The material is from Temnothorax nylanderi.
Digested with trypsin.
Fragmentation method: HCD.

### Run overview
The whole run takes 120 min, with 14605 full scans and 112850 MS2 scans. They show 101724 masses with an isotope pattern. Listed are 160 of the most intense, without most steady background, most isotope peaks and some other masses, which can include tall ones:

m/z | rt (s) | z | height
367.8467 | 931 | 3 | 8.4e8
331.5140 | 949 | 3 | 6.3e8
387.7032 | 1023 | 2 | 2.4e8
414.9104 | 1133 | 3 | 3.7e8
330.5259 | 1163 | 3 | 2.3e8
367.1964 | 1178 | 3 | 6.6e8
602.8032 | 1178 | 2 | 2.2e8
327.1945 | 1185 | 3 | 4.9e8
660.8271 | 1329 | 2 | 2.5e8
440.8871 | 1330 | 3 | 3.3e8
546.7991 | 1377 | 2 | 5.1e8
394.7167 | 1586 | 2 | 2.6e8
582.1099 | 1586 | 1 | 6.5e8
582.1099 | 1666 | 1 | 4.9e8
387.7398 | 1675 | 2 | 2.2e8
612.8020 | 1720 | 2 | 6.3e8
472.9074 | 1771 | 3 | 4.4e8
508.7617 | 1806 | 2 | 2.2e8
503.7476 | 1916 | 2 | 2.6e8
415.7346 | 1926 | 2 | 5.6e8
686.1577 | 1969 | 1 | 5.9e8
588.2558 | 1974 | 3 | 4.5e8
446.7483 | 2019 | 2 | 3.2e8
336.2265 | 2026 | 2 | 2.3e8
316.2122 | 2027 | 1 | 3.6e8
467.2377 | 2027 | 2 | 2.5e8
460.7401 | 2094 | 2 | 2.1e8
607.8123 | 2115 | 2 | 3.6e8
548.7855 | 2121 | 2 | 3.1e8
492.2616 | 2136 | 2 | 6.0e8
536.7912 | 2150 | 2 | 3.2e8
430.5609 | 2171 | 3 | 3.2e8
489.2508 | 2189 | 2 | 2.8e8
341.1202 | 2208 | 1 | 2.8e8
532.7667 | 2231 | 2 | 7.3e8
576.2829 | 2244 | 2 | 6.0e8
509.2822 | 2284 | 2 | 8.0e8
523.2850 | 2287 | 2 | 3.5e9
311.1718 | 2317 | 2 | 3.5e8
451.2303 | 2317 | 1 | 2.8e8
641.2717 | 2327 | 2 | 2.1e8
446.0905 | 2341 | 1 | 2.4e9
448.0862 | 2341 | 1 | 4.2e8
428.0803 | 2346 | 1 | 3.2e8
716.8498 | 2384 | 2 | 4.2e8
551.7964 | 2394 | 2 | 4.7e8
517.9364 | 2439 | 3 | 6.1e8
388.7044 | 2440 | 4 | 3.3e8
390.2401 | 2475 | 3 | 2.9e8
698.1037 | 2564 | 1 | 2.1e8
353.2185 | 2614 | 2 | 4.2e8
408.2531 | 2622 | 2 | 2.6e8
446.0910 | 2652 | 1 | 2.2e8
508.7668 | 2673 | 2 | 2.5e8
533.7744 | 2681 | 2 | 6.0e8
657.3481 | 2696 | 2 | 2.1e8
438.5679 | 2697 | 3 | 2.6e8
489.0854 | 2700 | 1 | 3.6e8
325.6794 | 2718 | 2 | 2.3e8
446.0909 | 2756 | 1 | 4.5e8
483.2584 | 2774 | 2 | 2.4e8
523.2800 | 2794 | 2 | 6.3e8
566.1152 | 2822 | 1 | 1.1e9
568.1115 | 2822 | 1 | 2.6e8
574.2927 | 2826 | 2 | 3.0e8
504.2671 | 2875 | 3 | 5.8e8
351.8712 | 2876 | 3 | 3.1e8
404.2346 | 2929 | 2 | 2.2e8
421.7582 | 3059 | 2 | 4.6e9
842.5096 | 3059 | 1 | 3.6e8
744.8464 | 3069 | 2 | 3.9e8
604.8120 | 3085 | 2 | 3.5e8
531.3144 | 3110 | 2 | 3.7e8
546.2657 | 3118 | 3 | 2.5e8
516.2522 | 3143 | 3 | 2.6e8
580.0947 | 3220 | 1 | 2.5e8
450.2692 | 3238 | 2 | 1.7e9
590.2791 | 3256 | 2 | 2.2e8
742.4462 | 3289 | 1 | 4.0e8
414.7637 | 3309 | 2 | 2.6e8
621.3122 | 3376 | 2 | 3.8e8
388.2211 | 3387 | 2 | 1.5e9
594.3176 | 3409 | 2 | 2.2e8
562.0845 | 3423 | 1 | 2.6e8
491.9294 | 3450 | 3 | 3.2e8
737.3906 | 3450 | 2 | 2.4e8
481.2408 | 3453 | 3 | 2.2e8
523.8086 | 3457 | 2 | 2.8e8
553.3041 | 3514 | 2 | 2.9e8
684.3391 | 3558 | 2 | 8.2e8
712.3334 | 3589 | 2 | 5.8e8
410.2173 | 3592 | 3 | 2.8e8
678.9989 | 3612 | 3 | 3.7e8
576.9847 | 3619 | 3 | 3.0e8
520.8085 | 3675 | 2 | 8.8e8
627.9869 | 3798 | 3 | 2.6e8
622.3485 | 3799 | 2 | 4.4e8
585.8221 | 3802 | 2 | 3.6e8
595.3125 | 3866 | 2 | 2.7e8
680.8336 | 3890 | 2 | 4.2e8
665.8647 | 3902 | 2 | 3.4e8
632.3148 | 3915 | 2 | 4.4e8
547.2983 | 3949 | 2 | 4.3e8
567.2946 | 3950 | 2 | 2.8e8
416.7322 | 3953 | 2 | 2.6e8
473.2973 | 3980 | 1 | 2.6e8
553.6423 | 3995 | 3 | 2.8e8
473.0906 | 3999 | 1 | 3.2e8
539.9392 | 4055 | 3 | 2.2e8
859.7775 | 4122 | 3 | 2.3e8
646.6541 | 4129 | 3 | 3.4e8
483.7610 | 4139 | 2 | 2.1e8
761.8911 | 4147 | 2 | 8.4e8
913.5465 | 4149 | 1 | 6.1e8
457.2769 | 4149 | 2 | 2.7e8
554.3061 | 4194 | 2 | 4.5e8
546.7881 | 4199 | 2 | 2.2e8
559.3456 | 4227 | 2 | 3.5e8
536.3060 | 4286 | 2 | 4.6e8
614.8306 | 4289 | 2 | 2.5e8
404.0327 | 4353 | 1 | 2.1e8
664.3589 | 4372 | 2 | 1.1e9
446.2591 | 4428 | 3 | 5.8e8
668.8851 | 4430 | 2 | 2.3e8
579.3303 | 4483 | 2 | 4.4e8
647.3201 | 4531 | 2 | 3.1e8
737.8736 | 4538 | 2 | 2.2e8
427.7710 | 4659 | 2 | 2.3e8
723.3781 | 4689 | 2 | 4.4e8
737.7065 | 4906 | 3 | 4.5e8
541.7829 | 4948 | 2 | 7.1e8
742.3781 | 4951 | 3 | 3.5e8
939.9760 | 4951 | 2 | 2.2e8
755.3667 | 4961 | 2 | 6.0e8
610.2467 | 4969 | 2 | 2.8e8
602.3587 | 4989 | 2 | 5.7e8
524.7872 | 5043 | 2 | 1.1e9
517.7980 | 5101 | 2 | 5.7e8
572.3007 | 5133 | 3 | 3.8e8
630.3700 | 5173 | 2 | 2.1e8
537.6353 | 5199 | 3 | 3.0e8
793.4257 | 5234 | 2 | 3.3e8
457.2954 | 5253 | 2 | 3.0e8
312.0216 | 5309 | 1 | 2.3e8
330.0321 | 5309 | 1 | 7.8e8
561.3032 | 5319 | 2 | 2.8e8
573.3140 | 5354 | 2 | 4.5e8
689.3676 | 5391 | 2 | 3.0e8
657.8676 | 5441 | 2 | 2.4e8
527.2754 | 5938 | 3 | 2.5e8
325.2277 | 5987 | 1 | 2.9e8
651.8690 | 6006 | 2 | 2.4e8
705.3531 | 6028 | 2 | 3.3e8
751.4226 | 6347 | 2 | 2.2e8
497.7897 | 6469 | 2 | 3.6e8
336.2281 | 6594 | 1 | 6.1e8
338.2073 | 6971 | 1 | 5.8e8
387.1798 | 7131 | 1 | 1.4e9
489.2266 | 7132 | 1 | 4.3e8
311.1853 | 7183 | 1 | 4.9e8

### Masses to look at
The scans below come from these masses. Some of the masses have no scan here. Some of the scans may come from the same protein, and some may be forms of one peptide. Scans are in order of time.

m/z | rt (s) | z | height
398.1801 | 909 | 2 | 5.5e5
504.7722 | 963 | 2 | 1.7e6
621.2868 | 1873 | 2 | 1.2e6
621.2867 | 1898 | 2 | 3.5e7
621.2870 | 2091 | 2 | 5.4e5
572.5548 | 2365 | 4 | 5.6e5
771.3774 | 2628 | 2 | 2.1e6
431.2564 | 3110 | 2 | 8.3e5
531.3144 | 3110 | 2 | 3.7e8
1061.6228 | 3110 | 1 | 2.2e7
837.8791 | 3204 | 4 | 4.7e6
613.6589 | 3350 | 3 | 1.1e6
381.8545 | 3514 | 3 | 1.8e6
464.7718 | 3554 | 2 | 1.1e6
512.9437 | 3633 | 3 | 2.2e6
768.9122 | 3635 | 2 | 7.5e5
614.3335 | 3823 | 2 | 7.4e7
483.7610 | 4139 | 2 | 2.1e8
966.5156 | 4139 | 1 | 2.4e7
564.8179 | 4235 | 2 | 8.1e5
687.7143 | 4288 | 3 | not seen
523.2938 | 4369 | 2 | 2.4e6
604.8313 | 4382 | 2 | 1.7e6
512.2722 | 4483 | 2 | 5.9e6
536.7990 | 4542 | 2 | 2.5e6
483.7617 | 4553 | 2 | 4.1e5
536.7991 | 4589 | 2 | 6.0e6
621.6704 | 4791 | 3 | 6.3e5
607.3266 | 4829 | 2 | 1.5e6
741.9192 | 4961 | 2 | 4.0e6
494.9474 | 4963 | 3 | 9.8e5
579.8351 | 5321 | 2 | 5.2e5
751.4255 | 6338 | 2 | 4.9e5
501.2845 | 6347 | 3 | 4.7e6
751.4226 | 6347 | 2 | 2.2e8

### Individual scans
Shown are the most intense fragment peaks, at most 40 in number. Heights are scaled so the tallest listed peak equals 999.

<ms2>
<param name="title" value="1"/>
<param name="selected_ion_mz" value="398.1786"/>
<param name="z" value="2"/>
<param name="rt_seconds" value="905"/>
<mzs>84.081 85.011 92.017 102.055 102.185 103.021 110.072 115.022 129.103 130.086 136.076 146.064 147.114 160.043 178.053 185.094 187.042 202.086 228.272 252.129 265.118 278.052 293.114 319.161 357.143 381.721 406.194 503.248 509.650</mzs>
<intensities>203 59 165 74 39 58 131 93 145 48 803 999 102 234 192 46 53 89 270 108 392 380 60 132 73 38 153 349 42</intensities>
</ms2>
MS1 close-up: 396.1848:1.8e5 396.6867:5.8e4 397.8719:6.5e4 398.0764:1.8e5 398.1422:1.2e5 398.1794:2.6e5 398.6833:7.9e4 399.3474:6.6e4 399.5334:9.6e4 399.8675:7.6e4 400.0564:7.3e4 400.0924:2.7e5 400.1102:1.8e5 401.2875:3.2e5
Ions assigned:
m/z 147.11: y1
m/z 319.16: y3
m/z 406.19: y4
m/z 503.25: y5
m/z 252.13: y5(2+)
m/z 293.11: b2
m/z 129.10: y1-H2O
m/z 130.09: y1-NH3
m/z 265.12: a2
m/z 357.14: internal-PSGD
m/z 84.08: Imm-K-NH3
m/z 102.06: Imm-E
m/z 136.08: Imm-Y
Top hit: YEPSGDK [moderate, 70%]

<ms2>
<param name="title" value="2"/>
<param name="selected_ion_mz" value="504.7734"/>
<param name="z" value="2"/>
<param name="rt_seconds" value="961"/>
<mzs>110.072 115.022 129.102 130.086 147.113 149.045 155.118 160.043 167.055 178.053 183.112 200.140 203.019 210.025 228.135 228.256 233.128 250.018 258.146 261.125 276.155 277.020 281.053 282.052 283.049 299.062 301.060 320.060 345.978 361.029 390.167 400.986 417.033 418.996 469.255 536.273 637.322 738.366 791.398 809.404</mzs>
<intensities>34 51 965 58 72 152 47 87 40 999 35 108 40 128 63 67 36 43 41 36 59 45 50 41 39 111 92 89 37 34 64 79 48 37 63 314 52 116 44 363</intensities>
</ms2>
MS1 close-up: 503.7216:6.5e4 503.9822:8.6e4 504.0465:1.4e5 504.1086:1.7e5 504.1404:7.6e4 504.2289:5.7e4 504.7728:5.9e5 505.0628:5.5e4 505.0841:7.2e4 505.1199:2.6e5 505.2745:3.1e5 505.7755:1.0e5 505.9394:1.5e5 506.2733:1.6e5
Ions assigned:
m/z 147.11: y1
m/z 276.16: y2
m/z 536.27: y4
m/z 637.32: y5
m/z 738.37: y6
m/z 809.40: y7
m/z 469.26: y8(2+)
m/z 200.14: b2
m/z 129.10: y1-H2O
m/z 130.09: y1-NH3
m/z 258.15: y2-H2O
m/z 791.40: y7-H2O
m/z 183.11: b2-NH3
m/z 228.14: b5-H2O(2+)
m/z 390.17: internal-PYE
Top hit: AKATTPYEK [very strong, 99%]

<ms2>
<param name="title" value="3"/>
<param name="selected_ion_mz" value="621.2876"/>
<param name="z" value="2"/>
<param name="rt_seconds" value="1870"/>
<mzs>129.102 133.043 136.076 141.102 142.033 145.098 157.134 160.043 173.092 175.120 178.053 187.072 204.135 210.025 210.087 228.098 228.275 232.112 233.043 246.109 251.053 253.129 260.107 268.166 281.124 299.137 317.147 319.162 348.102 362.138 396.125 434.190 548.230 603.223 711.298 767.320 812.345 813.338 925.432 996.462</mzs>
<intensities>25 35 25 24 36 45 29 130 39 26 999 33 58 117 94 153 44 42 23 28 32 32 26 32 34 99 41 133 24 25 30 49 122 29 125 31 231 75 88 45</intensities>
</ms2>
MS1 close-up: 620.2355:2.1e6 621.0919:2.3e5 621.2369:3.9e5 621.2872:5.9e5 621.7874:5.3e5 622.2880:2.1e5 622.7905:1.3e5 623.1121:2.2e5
Ions assigned:
m/z 319.16: y2
m/z 434.19: y3
m/z 548.23: y4
m/z 711.30: y5
m/z 812.35: y6
m/z 925.43: y7
m/z 996.46: y8
m/z 246.11: b3
m/z 317.15: b4
m/z 129.10: y1-H2O
m/z 228.10: b3-H2O
m/z 299.14: b4-H2O
m/z 136.08: Imm-Y
Top hit: GSTALTYNDD(cam)K [weak, 55%]; alternatively GSTALTYNDDK(cam) [very weak, 20%]
The doubt is over which residue is modified.

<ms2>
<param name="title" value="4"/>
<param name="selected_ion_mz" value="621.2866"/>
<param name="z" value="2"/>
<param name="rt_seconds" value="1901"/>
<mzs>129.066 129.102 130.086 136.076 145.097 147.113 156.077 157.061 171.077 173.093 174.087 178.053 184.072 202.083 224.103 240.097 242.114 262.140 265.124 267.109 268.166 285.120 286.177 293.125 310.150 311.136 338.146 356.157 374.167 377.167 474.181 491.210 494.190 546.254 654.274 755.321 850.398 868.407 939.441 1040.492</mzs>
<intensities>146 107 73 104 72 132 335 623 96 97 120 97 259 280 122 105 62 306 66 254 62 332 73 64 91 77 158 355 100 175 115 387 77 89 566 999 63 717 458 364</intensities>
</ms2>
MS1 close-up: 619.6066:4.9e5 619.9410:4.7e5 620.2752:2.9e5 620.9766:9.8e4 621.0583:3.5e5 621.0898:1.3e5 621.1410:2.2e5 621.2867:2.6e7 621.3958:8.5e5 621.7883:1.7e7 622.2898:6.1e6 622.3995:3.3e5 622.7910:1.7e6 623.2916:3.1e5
Ions assigned:
m/z 147.11: y1
m/z 262.14: y2
m/z 377.17: y3
m/z 491.21: y4
m/z 654.27: y5
m/z 755.32: y6
m/z 868.41: y7
m/z 939.44: y8
m/z 1040.49: y9
m/z 202.08: b2
m/z 374.17: b4
m/z 129.10: y1-H2O
m/z 130.09: y1-NH3
m/z 474.18: y4-NH3
m/z 850.40: y7-H2O
m/z 184.07: b2-H2O
m/z 285.12: b3-H2O
m/z 356.16: b4-H2O
m/z 174.09: a2
m/z 145.10: internal-TA-CO
m/z 173.09: internal-TA
m/z 268.17: internal-TAL-H2O
m/z 286.18: internal-TAL
m/z 494.19: internal-TYND
m/z 136.08: Imm-Y
Top hit: (cam)-GSTALTYNDDK [moderate, 70%]

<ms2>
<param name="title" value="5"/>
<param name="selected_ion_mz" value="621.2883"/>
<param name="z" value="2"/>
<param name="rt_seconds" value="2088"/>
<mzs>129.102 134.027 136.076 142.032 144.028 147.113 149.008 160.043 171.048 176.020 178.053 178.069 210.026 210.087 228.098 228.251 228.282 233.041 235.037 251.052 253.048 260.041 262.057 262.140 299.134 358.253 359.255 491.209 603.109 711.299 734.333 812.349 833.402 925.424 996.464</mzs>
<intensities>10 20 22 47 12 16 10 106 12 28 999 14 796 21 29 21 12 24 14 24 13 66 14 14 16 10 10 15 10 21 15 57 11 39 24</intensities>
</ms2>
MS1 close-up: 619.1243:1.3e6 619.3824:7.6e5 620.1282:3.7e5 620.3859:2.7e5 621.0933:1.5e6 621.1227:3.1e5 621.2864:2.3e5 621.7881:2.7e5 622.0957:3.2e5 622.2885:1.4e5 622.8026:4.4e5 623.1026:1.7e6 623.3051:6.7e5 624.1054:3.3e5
Ions assigned: -
Top hit: none found

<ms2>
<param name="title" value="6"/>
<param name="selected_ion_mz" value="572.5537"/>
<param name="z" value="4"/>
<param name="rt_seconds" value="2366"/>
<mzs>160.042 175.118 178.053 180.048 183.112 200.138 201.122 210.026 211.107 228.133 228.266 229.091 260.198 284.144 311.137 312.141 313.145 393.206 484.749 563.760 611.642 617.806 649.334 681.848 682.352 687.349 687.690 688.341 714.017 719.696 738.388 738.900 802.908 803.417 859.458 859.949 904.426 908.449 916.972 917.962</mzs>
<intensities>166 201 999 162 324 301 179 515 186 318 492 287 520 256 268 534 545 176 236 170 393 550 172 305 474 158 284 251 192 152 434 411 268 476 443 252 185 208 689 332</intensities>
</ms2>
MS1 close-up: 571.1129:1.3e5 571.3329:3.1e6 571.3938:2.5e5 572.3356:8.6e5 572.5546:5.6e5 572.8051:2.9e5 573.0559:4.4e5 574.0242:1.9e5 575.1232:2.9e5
Ions assigned:
m/z 175.12: y1
m/z 484.75: y8(2+)
m/z 617.81: y10(2+)
m/z 681.85: y11(2+)
m/z 859.46: y14(2+)
m/z 916.97: y15(2+)
m/z 611.64: y15(3+)
m/z 649.33: y16(3+)
m/z 687.35: y17(3+)
m/z 228.13: b2
m/z 738.39: b12(2+)
m/z 802.91: b13(2+)
m/z 908.45: y15-NH3(2+)
m/z 211.11: b2-NH3
m/z 200.14: a2
m/z 682.35: y11(2+) isotope
Top hit: LNNIDLELKHEREQSGHVR [very strong, 99%]

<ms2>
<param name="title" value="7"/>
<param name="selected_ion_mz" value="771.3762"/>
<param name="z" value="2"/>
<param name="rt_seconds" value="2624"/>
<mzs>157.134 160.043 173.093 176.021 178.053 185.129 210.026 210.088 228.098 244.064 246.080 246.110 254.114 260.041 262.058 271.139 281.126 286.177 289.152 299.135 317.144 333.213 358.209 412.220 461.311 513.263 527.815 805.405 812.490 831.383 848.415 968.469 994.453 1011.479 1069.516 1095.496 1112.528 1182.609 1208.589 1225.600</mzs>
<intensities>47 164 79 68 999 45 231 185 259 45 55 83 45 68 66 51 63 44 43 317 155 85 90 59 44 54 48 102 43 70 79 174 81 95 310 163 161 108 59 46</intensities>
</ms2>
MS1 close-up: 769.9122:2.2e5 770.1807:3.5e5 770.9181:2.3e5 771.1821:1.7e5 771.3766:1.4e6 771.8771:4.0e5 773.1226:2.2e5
Ions assigned: -
Top hit: unassigned

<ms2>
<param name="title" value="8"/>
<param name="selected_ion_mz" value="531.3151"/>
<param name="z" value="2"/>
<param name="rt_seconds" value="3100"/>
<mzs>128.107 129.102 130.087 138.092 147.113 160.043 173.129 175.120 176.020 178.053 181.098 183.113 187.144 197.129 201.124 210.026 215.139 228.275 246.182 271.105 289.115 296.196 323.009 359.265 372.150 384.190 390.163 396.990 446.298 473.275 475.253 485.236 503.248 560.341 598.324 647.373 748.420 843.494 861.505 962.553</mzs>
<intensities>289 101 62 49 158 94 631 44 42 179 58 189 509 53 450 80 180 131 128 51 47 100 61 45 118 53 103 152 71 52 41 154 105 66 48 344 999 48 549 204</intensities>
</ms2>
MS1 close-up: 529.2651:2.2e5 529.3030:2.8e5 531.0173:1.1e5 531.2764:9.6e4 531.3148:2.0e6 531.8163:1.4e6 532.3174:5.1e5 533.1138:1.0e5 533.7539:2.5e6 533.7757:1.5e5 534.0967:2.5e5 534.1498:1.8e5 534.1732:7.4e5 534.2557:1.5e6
Ions assigned:
m/z 147.11: y1
m/z 246.18: y2
m/z 359.27: y3
m/z 446.30: y4
m/z 560.34: y5
m/z 647.37: y6
m/z 748.42: y7
m/z 861.51: y8
m/z 962.55: y9
m/z 201.12: b2
m/z 129.10: y1-H2O
m/z 130.09: y1-NH3
m/z 843.49: y8-H2O
m/z 183.11: b2-H2O
m/z 296.20: b3-H2O
m/z 598.32: b6-H2O
m/z 173.13: a2
m/z 187.14: internal-TI-CO
m/z 197.13: internal-TI-H2O
m/z 215.14: internal-TI
m/z 271.11: internal-SNS-H2O
m/z 289.12: internal-SNS
m/z 390.16: internal-TSNS
Top hit: VTITSNSIVK [very strong, 99%]

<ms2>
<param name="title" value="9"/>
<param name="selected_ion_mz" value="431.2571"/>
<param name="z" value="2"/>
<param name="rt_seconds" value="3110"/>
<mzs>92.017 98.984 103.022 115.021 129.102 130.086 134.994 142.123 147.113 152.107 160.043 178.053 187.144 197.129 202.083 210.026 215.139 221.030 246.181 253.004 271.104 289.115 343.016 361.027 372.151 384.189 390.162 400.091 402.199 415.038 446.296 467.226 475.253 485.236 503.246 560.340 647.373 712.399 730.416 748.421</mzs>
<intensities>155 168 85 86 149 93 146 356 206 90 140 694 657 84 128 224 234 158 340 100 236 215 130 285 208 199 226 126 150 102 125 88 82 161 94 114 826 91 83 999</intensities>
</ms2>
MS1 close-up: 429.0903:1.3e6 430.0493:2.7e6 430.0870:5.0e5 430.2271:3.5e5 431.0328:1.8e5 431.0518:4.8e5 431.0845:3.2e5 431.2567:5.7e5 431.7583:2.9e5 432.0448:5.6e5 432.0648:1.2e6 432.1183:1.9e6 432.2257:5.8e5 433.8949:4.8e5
Against scan 8, this peptide measures about 200.12 Da lighter. The two peak together, so the shorter may have broken off the longer in the ion source. Shared peaks include that scan's y1, y2, y4, y5, y6 and y7.
Ions assigned:
m/z 147.11: y1
m/z 246.18: y2
m/z 446.30: y4
m/z 560.34: y5
m/z 647.37: y6
m/z 748.42: y7
m/z 215.14: b2
m/z 503.25: b5
m/z 129.10: y1-H2O
m/z 130.09: y1-NH3
m/z 730.42: y7-H2O
m/z 197.13: b2-H2O
m/z 485.24: b5-H2O
m/z 187.14: a2
m/z 475.25: a5
m/z 202.08: internal-SN
m/z 271.10: internal-SNS-H2O
m/z 289.12: internal-SNS
m/z 390.16: internal-TSNS
m/z 402.20: internal-SNSI
Top hit: ITSNSIVK [very strong, 99%]

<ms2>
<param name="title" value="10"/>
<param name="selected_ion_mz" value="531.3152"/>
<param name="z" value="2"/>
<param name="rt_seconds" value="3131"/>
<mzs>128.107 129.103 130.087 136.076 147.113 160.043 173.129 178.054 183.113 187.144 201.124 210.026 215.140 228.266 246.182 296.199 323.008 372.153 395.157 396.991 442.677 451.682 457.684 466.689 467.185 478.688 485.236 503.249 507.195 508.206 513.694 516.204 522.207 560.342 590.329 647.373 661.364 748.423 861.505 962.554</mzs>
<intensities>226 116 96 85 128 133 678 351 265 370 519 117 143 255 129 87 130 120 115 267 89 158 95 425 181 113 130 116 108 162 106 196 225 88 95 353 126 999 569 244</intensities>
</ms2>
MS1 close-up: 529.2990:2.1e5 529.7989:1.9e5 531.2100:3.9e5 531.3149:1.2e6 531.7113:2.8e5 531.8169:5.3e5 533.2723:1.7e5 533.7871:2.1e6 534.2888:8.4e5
Same precursor as scan 8. The peaks in common include that scan's b2, y1, y2, y5, y6, y7, y8 and y9.
Ions assigned:
m/z 147.11: y1
m/z 246.18: y2
m/z 560.34: y5
m/z 647.37: y6
m/z 748.42: y7
m/z 861.51: y8
m/z 962.55: y9
m/z 201.12: b2
m/z 129.10: y1-H2O
m/z 130.09: y1-NH3
m/z 183.11: b2-H2O
m/z 296.20: b3-H2O
m/z 173.13: a2
m/z 187.14: internal-TI-CO
m/z 215.14: internal-TI
Top hit: VTITSNSIVK [very strong, 99%]

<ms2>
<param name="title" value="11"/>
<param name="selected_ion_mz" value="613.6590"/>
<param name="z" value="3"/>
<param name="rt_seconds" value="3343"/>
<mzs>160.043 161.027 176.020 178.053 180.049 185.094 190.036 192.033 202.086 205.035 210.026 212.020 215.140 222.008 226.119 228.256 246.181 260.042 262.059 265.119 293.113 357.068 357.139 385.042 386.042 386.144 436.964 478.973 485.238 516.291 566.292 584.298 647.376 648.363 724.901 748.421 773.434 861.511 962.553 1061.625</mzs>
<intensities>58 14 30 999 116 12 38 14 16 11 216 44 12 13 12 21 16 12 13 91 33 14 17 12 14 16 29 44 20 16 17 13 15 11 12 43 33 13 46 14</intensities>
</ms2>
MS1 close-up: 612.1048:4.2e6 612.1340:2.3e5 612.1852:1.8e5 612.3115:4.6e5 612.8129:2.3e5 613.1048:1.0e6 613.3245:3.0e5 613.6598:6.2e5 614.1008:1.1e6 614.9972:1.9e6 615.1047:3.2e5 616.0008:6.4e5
Ions assigned:
m/z 246.18: y2
m/z 647.38: y6
m/z 748.42: y7
m/z 861.51: y8
m/z 962.55: y9
m/z 1061.63: y10
m/z 724.90: y14(2+)
m/z 773.43: y15(2+)
m/z 293.11: b2
m/z 215.14: y4-NH3(2+)
m/z 265.12: a2
Top hit: YEPSGDKVTITSNSIVK as its M+1 isotope [strong, 90%]

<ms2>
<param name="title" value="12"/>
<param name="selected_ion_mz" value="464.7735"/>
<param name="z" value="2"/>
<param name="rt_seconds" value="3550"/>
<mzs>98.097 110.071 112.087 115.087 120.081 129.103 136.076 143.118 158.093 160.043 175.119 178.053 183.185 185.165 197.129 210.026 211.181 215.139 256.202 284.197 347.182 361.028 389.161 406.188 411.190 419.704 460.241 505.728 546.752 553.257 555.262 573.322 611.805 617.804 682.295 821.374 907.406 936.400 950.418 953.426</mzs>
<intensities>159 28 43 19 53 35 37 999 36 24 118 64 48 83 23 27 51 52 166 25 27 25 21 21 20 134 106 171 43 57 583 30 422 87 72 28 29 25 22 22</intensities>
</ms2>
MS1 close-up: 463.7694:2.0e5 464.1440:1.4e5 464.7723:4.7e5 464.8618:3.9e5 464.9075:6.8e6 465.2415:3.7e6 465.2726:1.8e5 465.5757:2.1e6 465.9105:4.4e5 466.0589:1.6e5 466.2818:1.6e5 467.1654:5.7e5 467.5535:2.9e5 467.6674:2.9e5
Ions assigned:
m/z 460.24: y4
m/z 573.32: y5
m/z 129.10: y1-H2O
m/z 215.14: a2
Top hit: ELILPSEK [weak, 45%]

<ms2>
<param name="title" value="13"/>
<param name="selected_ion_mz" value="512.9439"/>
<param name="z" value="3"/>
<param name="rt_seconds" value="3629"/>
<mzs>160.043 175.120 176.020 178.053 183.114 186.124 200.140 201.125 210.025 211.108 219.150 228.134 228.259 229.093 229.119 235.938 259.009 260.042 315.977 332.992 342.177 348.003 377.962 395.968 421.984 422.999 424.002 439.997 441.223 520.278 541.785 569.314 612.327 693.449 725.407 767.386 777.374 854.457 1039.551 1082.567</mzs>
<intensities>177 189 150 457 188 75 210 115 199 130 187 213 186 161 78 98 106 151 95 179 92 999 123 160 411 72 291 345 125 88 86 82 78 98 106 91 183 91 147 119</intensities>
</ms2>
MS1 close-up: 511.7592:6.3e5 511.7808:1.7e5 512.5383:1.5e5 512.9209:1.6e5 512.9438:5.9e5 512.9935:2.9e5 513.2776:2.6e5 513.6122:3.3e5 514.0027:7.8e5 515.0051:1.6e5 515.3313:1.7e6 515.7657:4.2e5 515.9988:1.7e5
Relative to scan 6, this peptide measures about 750.38 Da lighter. Shared peaks include scan 6's b2 and y1. Moved by the same mass, divided by the ion's charge: scan 6's y15(2+) to 541.79 (y8(2+) here).
Ions assigned:
m/z 175.12: y1
m/z 441.22: y3
m/z 612.33: y4
m/z 725.41: y5
m/z 854.46: y6
m/z 1082.57: y8
m/z 541.79: y8(2+)
m/z 228.13: b2
m/z 342.18: b3
m/z 211.11: b2-NH3
m/z 200.14: a2
Top hit: LNNIDLELK(carb)HER [strong, 90%]

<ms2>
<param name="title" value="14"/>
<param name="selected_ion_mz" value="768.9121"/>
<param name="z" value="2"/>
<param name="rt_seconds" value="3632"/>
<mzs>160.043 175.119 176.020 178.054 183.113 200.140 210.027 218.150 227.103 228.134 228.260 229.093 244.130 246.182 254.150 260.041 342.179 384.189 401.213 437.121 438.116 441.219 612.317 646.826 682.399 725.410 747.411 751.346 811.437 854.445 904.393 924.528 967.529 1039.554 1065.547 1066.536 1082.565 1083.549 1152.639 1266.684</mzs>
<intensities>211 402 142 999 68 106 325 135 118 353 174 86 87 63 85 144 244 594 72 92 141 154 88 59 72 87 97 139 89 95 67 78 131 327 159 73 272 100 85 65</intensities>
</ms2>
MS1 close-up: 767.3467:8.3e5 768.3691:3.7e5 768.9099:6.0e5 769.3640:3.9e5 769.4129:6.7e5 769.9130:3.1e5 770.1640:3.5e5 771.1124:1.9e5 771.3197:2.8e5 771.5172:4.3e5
Same neutral mass as scan 13, at another charge and at about the same time. Shared peaks include scan 13's b2, b3, y1, y3, y4, y5, y6 and y8.
Ions assigned:
m/z 175.12: y1
m/z 441.22: y3
m/z 612.32: y4
m/z 725.41: y5
m/z 854.45: y6
m/z 967.53: y7
m/z 1082.57: y8
m/z 228.13: b2
m/z 342.18: b3
m/z 1065.55: y8-NH3
m/z 646.83: y10-NH3(2+)
m/z 200.14: a2
Top hit: LNNIDLELK(carb)HER [strong, 90%]

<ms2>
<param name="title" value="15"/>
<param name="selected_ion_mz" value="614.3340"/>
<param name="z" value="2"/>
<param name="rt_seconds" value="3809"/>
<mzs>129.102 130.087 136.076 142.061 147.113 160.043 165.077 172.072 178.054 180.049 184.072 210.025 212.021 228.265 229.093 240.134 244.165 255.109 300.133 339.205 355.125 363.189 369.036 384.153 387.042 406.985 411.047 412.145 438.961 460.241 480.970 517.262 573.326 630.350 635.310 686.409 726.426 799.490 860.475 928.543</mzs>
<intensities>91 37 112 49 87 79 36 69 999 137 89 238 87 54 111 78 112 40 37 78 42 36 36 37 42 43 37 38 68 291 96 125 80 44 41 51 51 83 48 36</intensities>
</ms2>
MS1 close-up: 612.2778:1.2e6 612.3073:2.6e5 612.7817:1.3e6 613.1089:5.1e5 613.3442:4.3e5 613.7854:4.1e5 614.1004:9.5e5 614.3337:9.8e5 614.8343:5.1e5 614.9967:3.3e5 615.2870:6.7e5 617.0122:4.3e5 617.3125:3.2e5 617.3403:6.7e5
Ions assigned:
m/z 147.11: y1
m/z 363.19: y3
m/z 460.24: y4
m/z 573.33: y5
m/z 686.41: y6
m/z 799.49: y7
m/z 928.54: y8
m/z 229.09: b2
m/z 300.13: b3
m/z 129.10: y1-H2O
m/z 130.09: y1-NH3
m/z 412.15: b4-NH3
Top hit: (cam)-GNAELILPSEK [moderate, 65%]

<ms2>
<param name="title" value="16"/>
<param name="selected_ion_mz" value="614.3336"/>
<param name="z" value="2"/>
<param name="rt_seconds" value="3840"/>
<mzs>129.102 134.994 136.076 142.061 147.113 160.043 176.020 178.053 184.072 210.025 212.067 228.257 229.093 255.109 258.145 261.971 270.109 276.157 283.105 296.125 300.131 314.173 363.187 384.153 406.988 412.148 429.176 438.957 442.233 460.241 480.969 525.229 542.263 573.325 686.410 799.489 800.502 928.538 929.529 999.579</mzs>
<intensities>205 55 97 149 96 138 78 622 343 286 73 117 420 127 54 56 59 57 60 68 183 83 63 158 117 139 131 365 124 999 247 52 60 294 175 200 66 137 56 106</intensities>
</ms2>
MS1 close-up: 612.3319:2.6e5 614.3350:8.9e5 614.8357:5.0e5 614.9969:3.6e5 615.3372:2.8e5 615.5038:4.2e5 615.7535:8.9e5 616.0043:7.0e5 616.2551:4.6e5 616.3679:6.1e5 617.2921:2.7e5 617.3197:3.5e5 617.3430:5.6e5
Ions assigned:
m/z 147.11: y1
m/z 276.16: y2
m/z 363.19: y3
m/z 460.24: y4
m/z 573.33: y5
m/z 686.41: y6
m/z 799.49: y7
m/z 928.54: y8
m/z 999.58: y9
m/z 229.09: b2
m/z 300.13: b3
m/z 429.18: b4
m/z 542.26: b5
m/z 129.10: y1-H2O
m/z 258.15: y2-H2O
m/z 442.23: y4-H2O
m/z 212.07: b2-NH3
m/z 283.11: b3-NH3
m/z 412.15: b4-NH3
m/z 525.23: b5-NH3
m/z 314.17: internal-AEL
Top hit: (cam)-GNAELILPSEK [weak, 55%]

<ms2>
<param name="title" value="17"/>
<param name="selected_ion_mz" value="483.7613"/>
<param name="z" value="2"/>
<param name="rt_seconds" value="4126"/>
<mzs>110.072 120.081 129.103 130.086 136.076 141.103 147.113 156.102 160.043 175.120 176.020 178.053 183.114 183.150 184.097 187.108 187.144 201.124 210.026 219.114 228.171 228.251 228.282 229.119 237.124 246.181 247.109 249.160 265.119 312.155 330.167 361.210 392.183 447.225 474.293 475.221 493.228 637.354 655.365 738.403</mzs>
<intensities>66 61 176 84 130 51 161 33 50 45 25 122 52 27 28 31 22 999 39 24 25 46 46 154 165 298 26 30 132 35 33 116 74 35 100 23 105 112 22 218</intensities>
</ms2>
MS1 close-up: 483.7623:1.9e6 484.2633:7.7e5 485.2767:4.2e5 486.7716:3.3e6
Ions assigned:
m/z 147.11: y1
m/z 246.18: y2
m/z 361.21: y3
m/z 474.29: y4
m/z 637.35: y5
m/z 738.40: y6
m/z 229.12: b2
m/z 330.17: b3
m/z 493.23: b4
m/z 129.10: y1-H2O
m/z 130.09: y1-NH3
m/z 228.17: y2-H2O
m/z 312.16: b3-H2O
m/z 475.22: b4-H2O
m/z 201.12: a2
m/z 237.12: internal-TY-CO
m/z 247.11: internal-TY-H2O
m/z 265.12: internal-TY
m/z 392.18: internal-YID
m/z 136.08: Imm-Y
Top hit: DLTYIDVK [very strong, 99%]

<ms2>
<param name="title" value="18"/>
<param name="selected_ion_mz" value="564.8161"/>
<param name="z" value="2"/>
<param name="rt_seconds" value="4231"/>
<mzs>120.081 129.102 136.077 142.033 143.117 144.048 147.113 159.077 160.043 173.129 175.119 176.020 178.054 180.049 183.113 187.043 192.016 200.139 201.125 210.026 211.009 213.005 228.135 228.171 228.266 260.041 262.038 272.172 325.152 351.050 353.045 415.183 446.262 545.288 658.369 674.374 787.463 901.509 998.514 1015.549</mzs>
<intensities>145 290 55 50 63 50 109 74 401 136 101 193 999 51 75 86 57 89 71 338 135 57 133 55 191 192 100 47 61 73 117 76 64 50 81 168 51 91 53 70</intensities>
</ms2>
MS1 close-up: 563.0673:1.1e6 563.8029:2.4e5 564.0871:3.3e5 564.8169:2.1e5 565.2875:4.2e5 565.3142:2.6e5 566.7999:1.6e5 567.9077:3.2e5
Relative to scan 14, this peptide measures about 408.19 Da lighter. Recurring here: scan 14's b2. Moved by the same mass: that scan's y6 to 446.26 (y3 here), y8 to 674.37 (y5 here).
Ions assigned:
m/z 147.11: y1
m/z 446.26: y3
m/z 674.37: y5
m/z 787.46: y6
m/z 901.51: y7
m/z 1015.55: y8
m/z 228.14: b2
m/z 129.10: y1-H2O
m/z 998.51: y8-NH3
m/z 325.15: b3-NH3
m/z 200.14: a2
Top hit: LNNIDLE(cam)LK [moderate, 70%]

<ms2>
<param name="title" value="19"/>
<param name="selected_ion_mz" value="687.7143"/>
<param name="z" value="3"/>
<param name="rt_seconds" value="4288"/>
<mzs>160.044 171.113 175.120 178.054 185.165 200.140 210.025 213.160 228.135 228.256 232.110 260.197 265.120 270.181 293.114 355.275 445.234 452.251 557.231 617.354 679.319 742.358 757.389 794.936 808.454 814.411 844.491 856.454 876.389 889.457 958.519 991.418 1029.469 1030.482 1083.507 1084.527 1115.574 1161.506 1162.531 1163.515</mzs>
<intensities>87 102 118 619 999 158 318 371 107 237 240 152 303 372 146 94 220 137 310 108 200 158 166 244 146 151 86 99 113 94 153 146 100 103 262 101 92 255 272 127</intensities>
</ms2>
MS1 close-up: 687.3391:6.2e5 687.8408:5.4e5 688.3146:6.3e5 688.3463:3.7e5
Ions assigned:
m/z 260.20: y2
m/z 617.35: y5
m/z 844.49: y7
m/z 958.52: y8
m/z 794.94: y13(2+)
m/z 200.14: b2
m/z 228.14: b5-H2O(2+)
Top hit: AKATTPYEKLNNIDLELK [strong, 90%]

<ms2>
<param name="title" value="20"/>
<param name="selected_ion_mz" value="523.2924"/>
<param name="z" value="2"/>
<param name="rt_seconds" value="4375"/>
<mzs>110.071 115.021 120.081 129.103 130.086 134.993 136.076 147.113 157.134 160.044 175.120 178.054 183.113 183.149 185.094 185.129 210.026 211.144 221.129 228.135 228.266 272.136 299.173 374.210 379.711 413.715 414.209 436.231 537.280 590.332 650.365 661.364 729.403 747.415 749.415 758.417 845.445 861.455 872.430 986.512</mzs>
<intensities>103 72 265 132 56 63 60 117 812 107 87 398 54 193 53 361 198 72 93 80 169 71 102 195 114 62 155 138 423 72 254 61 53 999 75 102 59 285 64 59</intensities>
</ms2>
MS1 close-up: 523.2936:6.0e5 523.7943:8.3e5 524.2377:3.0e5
Ions assigned:
m/z 175.12: y1
m/z 436.23: y3
m/z 537.28: y4
m/z 650.37: y5
m/z 747.42: y6
m/z 374.21: y6(2+)
m/z 861.46: y7
m/z 185.13: b2
m/z 299.17: b3
m/z 272.14: y2-NH3
m/z 729.40: y6-H2O
m/z 157.13: a2
m/z 183.15: internal-PL-CO
m/z 211.14: internal-PL
m/z 228.14: internal-LN
m/z 120.08: Imm-F
Top hit: ALNPLTFNR [very strong, 99%]

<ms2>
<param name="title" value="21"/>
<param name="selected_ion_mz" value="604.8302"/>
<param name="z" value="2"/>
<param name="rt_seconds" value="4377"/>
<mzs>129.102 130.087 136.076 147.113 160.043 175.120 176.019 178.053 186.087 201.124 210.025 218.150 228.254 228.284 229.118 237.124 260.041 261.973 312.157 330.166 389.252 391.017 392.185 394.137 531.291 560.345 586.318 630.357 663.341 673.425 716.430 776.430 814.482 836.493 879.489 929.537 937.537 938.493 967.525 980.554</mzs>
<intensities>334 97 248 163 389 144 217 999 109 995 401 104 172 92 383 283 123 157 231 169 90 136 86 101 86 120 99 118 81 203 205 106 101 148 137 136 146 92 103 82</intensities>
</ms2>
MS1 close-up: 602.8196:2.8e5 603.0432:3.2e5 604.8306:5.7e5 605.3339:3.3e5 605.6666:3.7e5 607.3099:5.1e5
Compared with scan 17, this peptide measures about 242.14 Da heavier. The peaks in common include scan 17's b2, b3 and y1. Shifted by that mass: scan 17's y4 to 716.43 (y6 here), y5 to 879.49 (y7 here).
Ions assigned:
m/z 147.11: y1
m/z 218.15: y2
m/z 389.25: y3
m/z 716.43: y6
m/z 879.49: y7
m/z 229.12: b2
m/z 330.17: b3
m/z 129.10: y1-H2O
m/z 130.09: y1-NH3
m/z 586.32: y5-NH3
m/z 312.16: b3-H2O
m/z 201.12: a2
m/z 136.08: Imm-Y
Top hit: DLTYIDVK(carb)AK [strong, 90%]

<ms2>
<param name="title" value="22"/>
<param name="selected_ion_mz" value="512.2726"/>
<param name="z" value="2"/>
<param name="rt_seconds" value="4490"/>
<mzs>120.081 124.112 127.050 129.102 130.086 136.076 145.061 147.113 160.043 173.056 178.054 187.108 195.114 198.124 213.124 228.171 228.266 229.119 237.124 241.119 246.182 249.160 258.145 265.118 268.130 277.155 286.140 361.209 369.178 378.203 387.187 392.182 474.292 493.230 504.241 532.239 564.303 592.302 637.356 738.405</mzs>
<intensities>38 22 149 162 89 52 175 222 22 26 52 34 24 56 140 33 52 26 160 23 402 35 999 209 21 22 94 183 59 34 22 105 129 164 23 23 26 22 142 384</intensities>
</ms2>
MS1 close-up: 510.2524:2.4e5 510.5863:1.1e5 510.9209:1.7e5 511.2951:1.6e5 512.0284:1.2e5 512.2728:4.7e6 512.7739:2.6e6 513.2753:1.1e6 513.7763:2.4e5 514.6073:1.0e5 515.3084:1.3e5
Against scan 17, this peptide measures about 57.02 Da heavier. Shared peaks include scan 17's y1, y2, y3, y4, y5 and y6. Moved by the same mass: scan 17's b2 to 286.14, b3 to 387.19.
Ions assigned:
m/z 147.11: y1
m/z 246.18: y2
m/z 361.21: y3
m/z 474.29: y4
m/z 637.36: y5
m/z 738.41: y6
m/z 173.06: b1
m/z 286.14: b2
m/z 387.19: b3
m/z 129.10: y1-H2O
m/z 130.09: y1-NH3
m/z 228.17: y2-H2O
m/z 268.13: b2-H2O
m/z 369.18: b3-H2O
m/z 532.24: b4-H2O
m/z 145.06: a1
m/z 258.15: a2
m/z 229.12: internal-ID
m/z 237.12: internal-TY-CO
m/z 249.16: internal-YI-CO
m/z 265.12: internal-TY
m/z 277.16: internal-YI
m/z 378.20: internal-LTY
m/z 392.18: internal-YID
m/z 493.23: internal-TYID
m/z 136.08: Imm-Y
Top hit: (cam)-DLTYIDVK [moderate, 80%]; alternatively D(cam)LTYIDVK [very weak, 5%]
The doubt is over which residue is modified.

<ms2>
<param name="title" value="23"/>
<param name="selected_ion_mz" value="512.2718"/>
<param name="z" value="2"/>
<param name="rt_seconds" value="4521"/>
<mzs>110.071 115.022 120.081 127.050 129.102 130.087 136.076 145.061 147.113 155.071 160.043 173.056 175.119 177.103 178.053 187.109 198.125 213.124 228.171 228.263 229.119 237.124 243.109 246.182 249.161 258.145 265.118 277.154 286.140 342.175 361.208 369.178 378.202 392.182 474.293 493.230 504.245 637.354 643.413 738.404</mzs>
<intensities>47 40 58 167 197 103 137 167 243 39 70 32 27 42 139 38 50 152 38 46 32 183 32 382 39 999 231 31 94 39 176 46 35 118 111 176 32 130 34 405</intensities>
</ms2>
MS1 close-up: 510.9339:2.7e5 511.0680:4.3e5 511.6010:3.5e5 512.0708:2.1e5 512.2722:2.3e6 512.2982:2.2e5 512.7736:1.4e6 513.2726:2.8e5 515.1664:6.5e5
Against scan 17, this peptide measures about 57.02 Da heavier. The peaks in common include scan 17's y1, y2, y3, y4, y5 and y6. Moved by the same mass: scan 17's b2 to 286.14.
Ions assigned:
m/z 147.11: y1
m/z 246.18: y2
m/z 361.21: y3
m/z 474.29: y4
m/z 637.35: y5
m/z 738.40: y6
m/z 173.06: b1
m/z 286.14: b2
m/z 129.10: y1-H2O
m/z 130.09: y1-NH3
m/z 228.17: y2-H2O
m/z 369.18: b3-H2O
m/z 145.06: a1
m/z 258.15: a2
m/z 229.12: internal-ID
m/z 237.12: internal-TY-CO
m/z 249.16: internal-YI-CO
m/z 265.12: internal-TY
m/z 277.15: internal-YI
m/z 378.20: internal-LTY
m/z 392.18: internal-YID
m/z 493.23: internal-TYID
m/z 136.08: Imm-Y
Top hit: (cam)-DLTYIDVK [moderate, 80%]; alternatively D(cam)LTYIDVK [very weak, 5%]
The doubt is over which residue is modified.

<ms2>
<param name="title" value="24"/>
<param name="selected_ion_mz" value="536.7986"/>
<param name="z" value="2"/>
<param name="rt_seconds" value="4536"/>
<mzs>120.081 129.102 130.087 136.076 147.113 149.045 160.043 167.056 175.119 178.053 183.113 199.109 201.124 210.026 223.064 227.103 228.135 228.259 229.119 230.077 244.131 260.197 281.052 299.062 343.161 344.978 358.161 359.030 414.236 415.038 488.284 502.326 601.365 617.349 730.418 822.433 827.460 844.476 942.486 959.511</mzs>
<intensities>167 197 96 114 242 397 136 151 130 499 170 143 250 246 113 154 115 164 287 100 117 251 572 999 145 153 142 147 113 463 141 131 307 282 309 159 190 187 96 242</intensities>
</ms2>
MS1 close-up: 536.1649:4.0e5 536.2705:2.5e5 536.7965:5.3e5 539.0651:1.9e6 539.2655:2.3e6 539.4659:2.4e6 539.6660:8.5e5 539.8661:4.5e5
Compared with scan 19, this peptide measures about 988.54 Da lighter. The peaks in common include scan 19's y2, y5 and y7.
Ions assigned:
m/z 147.11: y1
m/z 260.20: y2
m/z 502.33: y4
m/z 617.35: y5
m/z 844.48: y7
m/z 959.51: y8
m/z 229.12: b2
m/z 343.16: b3
m/z 129.10: y1-H2O
m/z 130.09: y1-NH3
m/z 827.46: y7-NH3
m/z 414.24: y7-NH3(2+)
m/z 942.49: y8-NH3
m/z 201.12: a2
m/z 358.16: internal-DLE
Top hit: LN(deam)NIDLELK [very strong, 98%]

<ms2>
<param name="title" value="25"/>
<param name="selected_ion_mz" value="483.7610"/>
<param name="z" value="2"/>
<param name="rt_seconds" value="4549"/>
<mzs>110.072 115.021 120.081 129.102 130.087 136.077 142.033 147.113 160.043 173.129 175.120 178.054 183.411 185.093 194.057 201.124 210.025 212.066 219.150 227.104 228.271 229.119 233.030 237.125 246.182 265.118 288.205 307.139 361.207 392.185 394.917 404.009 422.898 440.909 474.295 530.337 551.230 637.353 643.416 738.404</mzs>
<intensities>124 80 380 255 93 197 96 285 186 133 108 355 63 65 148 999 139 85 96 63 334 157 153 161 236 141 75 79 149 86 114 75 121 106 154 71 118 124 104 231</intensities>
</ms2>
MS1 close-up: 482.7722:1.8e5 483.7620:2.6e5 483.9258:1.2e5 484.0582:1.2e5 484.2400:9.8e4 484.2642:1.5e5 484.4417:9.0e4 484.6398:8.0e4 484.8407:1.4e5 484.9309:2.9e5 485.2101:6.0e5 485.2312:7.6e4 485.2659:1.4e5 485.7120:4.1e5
The same precursor as scan 17, but 7 min later. Recurring here: scan 17's b2, y1, y2, y3, y4, y5 and y6.
Ions assigned:
m/z 147.11: y1
m/z 246.18: y2
m/z 361.21: y3
m/z 474.30: y4
m/z 637.35: y5
m/z 738.40: y6
m/z 229.12: b2
m/z 129.10: y1-H2O
m/z 130.09: y1-NH3
m/z 201.12: a2
m/z 392.19: internal-YID
m/z 136.08: Imm-Y
Top hit: DLTYIDVK [very strong, 99%]

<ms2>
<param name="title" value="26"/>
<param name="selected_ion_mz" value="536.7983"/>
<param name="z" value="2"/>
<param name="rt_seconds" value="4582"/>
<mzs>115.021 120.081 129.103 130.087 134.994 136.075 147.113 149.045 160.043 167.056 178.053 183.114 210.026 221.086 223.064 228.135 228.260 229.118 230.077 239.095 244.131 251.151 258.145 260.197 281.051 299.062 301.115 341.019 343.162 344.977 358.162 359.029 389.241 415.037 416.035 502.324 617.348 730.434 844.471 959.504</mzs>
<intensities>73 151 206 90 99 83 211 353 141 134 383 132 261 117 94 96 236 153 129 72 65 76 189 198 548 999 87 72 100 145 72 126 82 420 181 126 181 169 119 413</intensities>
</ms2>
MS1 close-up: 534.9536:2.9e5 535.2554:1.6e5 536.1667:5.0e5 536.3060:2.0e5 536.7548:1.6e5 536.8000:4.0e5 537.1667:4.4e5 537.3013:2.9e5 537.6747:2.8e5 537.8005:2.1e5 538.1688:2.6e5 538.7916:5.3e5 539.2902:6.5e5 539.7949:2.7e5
The same precursor as scan 24. The peaks in common include scan 24's b2, b3, y1, y2, y4, y5, y7 and y8.
Ions assigned:
m/z 147.11: y1
m/z 260.20: y2
m/z 389.24: y3
m/z 502.32: y4
m/z 617.35: y5
m/z 730.43: y6
m/z 844.47: y7
m/z 959.50: y8
m/z 229.12: b2
m/z 343.16: b3
m/z 129.10: y1-H2O
m/z 130.09: y1-NH3
m/z 358.16: internal-DLE
Top hit: LN(deam)NIDLELK [very strong, 98%]

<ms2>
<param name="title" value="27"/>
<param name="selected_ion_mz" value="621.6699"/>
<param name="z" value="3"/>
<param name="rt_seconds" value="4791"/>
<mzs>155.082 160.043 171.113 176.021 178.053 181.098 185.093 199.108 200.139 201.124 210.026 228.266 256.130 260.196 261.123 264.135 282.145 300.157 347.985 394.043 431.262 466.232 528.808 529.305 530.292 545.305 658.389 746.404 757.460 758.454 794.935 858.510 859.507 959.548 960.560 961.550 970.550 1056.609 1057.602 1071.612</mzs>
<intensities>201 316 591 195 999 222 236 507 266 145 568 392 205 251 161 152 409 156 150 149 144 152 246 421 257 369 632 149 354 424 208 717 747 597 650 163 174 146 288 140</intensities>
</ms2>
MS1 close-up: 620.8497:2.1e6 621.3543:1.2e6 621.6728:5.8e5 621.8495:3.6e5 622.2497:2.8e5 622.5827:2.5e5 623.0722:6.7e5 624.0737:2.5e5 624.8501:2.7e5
Ions assigned:
m/z 260.20: y2
m/z 1071.61: y9
m/z 746.40: y12(2+)
m/z 794.94: y13(2+)
m/z 530.29: y13(3+)
m/z 155.08: b2-H2O
m/z 256.13: b3-H2O
Top hit: ATTPYEKLNNIDLELK as its M+1 isotope [moderate, 80%]

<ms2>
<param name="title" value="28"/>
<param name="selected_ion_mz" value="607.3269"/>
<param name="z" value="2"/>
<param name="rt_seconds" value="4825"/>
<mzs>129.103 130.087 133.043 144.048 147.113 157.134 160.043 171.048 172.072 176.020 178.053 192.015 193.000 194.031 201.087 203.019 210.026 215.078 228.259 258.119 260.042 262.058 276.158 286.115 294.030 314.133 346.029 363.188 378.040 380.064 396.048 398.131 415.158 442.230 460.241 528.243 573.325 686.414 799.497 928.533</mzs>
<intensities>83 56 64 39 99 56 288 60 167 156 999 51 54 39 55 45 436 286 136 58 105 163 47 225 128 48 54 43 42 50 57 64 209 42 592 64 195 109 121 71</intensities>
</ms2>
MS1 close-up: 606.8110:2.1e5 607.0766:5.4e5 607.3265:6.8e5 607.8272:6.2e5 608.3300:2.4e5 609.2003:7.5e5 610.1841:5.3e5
Ions assigned:
m/z 147.11: y1
m/z 276.16: y2
m/z 363.19: y3
m/z 460.24: y4
m/z 573.33: y5
m/z 686.41: y6
m/z 799.50: y7
m/z 928.53: y8
m/z 215.08: b2
m/z 286.12: b3
m/z 415.16: b4
m/z 528.24: b5
m/z 129.10: y1-H2O
m/z 130.09: y1-NH3
m/z 442.23: y4-H2O
m/z 398.13: b4-NH3
m/z 258.12: a3
m/z 201.09: internal-AE
m/z 314.13: internal-PSE
Top hit: (carb)-GNAELILPSEK [strong, 85%]

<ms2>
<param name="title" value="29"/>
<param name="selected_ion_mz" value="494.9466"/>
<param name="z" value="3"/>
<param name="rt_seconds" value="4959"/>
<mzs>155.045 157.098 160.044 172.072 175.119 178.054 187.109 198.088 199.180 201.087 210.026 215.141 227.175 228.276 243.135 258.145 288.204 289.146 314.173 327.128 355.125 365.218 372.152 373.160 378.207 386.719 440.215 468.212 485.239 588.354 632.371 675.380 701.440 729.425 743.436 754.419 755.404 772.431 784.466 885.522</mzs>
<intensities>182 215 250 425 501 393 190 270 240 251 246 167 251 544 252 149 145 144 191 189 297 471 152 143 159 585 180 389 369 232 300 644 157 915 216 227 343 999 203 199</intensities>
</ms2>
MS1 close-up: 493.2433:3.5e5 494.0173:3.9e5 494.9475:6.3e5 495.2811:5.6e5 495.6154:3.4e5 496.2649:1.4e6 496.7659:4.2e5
Ions assigned:
m/z 175.12: y1
m/z 288.20: y2
m/z 588.35: y4
m/z 675.38: y5
m/z 772.43: y6
m/z 386.72: y6(2+)
m/z 885.52: y7
m/z 172.07: b2
m/z 372.15: b4
m/z 485.24: b5
m/z 754.42: y6-H2O
m/z 755.40: y6-NH3
m/z 378.21: y6-NH3(2+)
m/z 155.05: b2-NH3
m/z 355.13: b4-NH3
m/z 468.21: b5-NH3
m/z 199.18: internal-LI-CO
m/z 201.09: internal-AE
m/z 215.14: internal-EL-CO
m/z 227.18: internal-LI
m/z 243.14: internal-EL
m/z 314.17: internal-AEL
Top hit: GNAELILPSEK(carb)LR [strong, 90%]

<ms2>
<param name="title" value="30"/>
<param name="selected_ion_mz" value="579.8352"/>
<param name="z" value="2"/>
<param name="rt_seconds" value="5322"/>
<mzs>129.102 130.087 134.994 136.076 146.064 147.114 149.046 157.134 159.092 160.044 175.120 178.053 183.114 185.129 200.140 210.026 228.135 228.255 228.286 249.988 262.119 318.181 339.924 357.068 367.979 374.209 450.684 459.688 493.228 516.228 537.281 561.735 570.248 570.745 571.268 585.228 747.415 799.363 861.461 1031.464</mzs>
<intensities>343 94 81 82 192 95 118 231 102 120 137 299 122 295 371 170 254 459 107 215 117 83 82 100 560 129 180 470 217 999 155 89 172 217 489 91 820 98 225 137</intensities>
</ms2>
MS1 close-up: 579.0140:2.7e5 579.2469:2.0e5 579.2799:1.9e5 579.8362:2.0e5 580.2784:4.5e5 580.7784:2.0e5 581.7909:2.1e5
Compared with scan 20, the neutral mass is about 113.09 Da heavier. The peaks in common include that scan's y1, y4, y6, y6(2+) and y7.
Ions assigned:
m/z 175.12: y1
m/z 537.28: y4
m/z 747.42: y6
m/z 374.21: y6(2+)
m/z 861.46: y7
m/z 185.13: b2
m/z 157.13: a2
Top hit: LALNPLTFNR [very strong, 99%]

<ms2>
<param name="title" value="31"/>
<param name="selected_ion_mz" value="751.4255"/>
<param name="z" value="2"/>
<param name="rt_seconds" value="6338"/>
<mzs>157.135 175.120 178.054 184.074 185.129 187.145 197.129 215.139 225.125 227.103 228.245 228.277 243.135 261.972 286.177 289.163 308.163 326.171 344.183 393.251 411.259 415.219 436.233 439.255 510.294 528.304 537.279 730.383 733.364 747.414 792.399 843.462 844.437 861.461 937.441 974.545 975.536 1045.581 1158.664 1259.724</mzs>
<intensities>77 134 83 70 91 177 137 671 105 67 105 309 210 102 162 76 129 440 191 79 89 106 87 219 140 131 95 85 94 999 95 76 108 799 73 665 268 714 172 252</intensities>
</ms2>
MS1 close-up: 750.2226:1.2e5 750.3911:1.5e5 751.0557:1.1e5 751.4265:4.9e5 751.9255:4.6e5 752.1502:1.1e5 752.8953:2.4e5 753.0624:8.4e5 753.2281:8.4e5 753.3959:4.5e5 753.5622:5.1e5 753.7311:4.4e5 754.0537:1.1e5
Compared with scan 30, the neutral mass is about 343.18 Da heavier. Recurring here: scan 30's y1, y4, y6 and y7. Shifted by that mass: that scan's b2 to 528.30 (b5 here).
Ions assigned:
m/z 175.12: y1
m/z 289.16: y2
m/z 436.23: y3
m/z 537.28: y4
m/z 747.41: y6
m/z 861.46: y7
m/z 974.55: y8
m/z 1045.58: y9
m/z 1158.66: y10
m/z 1259.72: y11
m/z 243.14: b2
m/z 344.18: b3
m/z 528.30: b5
m/z 844.44: y7-NH3
m/z 225.13: b2-H2O
m/z 326.17: b3-H2O
m/z 439.26: b4-H2O
m/z 510.29: b5-H2O
m/z 215.14: a2
m/z 157.14: internal-LA-CO
m/z 185.13: internal-LA
m/z 286.18: internal-TLA
Top hit: EITLALNPLTFNR [very strong, 99%]

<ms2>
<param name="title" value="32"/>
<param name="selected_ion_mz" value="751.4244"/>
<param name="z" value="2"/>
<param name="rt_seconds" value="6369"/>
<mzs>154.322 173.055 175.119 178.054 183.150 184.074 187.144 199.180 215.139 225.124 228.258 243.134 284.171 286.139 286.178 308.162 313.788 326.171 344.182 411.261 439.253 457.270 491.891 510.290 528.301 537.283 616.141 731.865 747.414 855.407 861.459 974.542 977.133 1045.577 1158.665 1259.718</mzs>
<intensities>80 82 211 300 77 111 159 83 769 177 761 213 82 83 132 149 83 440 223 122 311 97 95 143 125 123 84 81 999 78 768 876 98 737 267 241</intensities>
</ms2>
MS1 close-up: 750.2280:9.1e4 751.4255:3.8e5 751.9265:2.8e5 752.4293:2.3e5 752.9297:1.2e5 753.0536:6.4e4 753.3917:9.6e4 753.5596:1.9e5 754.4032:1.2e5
The same precursor as scan 31. The peaks in common include scan 31's y1, y4, y6, y7, y8, y9, y10 and y11.
Ions assigned:
m/z 175.12: y1
m/z 537.28: y4
m/z 747.41: y6
m/z 861.46: y7
m/z 974.54: y8
m/z 1045.58: y9
m/z 1158.67: y10
m/z 1259.72: y11
m/z 243.13: b2
m/z 344.18: b3
m/z 457.27: b4
m/z 528.30: b5
m/z 225.12: b2-H2O
m/z 326.17: b3-H2O
m/z 439.25: b4-H2O
m/z 510.29: b5-H2O
m/z 215.14: a2
m/z 286.18: internal-TLA
Top hit: EITLALNPLTFNR [very strong, 99%]

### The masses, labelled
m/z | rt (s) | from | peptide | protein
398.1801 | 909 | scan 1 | YEPSGDK (uncertain) | Apolipophorins (A0A4S2KSG0), if the peptide is right
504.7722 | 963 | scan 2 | AKATTPYEK | Apolipophorins (A0A4S2KSG0)
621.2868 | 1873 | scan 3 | GSTALTYNDD(cam)K (uncertain) | Apolipophorins (A0A4S2KSG0), if the peptide is right
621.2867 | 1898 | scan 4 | (cam)-GSTALTYNDDK (uncertain) | Apolipophorins (A0A4S2KSG0), if the peptide is right
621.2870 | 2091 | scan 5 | unknown | -
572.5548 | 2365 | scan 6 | LNNIDLELKHEREQSGHVR | Apolipophorins (A0A4S2KSG0)
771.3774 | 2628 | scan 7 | unknown | -
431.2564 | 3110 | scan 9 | ITSNSIVK | Apolipophorins (A0A4S2KSG0)
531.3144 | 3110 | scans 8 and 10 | VTITSNSIVK | Apolipophorins (A0A4S2KSG0)
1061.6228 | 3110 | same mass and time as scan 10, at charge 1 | VTITSNSIVK | Apolipophorins (A0A4S2KSG0)
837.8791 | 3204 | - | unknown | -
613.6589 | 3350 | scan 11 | YEPSGDKVTITSNSIVK as its M+1 isotope | Apolipophorins (A0A4S2KSG0)
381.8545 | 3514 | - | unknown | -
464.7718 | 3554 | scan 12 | ELILPSEK (only a guess) | Apolipophorins (A0A4S2KSG0), if the peptide is right
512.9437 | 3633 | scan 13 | LNNIDLELK(carb)HER | Apolipophorins (A0A4S2KSG0)
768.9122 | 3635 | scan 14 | LNNIDLELK(carb)HER | Apolipophorins (A0A4S2KSG0)
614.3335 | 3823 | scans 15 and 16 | (cam)-GNAELILPSEK (uncertain) | Apolipophorins (A0A4S2KSG0), if the peptide is right
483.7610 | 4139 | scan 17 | DLTYIDVK | Apolipophorins (A0A4S2KSG0)
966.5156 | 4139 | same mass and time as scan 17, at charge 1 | DLTYIDVK | Apolipophorins (A0A4S2KSG0)
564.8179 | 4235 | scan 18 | LNNIDLE(cam)LK (uncertain) | Apolipophorins (A0A4S2KSG0), if the peptide is right
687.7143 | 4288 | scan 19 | AKATTPYEKLNNIDLELK | Apolipophorins (A0A4S2KSG0)
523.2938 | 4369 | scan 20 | ALNPLTFNR | Apolipophorins (A0A4S2KSG0)
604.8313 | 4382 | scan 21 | DLTYIDVK(carb)AK | Apolipophorins (A0A4S2KSG0)
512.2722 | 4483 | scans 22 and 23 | (cam)-DLTYIDVK (site uncertain) | Apolipophorins (A0A4S2KSG0)
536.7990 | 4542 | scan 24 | LN(deam)NIDLELK | Apolipophorins (A0A4S2KSG0)
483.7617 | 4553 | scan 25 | DLTYIDVK | Apolipophorins (A0A4S2KSG0)
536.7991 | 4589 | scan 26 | LN(deam)NIDLELK | Apolipophorins (A0A4S2KSG0)
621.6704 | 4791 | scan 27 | ATTPYEKLNNIDLELK as its M+1 isotope (uncertain) | Apolipophorins (A0A4S2KSG0), if the peptide is right
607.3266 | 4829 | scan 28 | (carb)-GNAELILPSEK | Apolipophorins (A0A4S2KSG0)
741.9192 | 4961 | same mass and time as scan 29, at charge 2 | GNAELILPSEK(carb)LR | Apolipophorins (A0A4S2KSG0)
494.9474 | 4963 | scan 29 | GNAELILPSEK(carb)LR | Apolipophorins (A0A4S2KSG0)
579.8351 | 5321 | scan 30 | LALNPLTFNR | Apolipophorins (A0A4S2KSG0)
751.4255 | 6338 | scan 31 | EITLALNPLTFNR | Apolipophorins (A0A4S2KSG0)
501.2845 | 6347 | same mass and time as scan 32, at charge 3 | EITLALNPLTFNR | Apolipophorins (A0A4S2KSG0)
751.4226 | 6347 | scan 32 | EITLALNPLTFNR | Apolipophorins (A0A4S2KSG0)

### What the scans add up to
- Scans 2, 6, 8, 9, 10, 11, 13, 14, 17, 19, 20, 21, 22, 23, 24, 25, 26, 28, 29, 30, 31 and 32: 15 peptides of Apolipophorins (DBV15_00558, A0A4S2KSG0, Temnothorax longispinosus). These scans cover residues 1755-1767, 1845-1861 and 1866-1914 of its 3437 residues. Scans 1, 3, 4, 12, 15, 16, 18 and 27 may belong here too.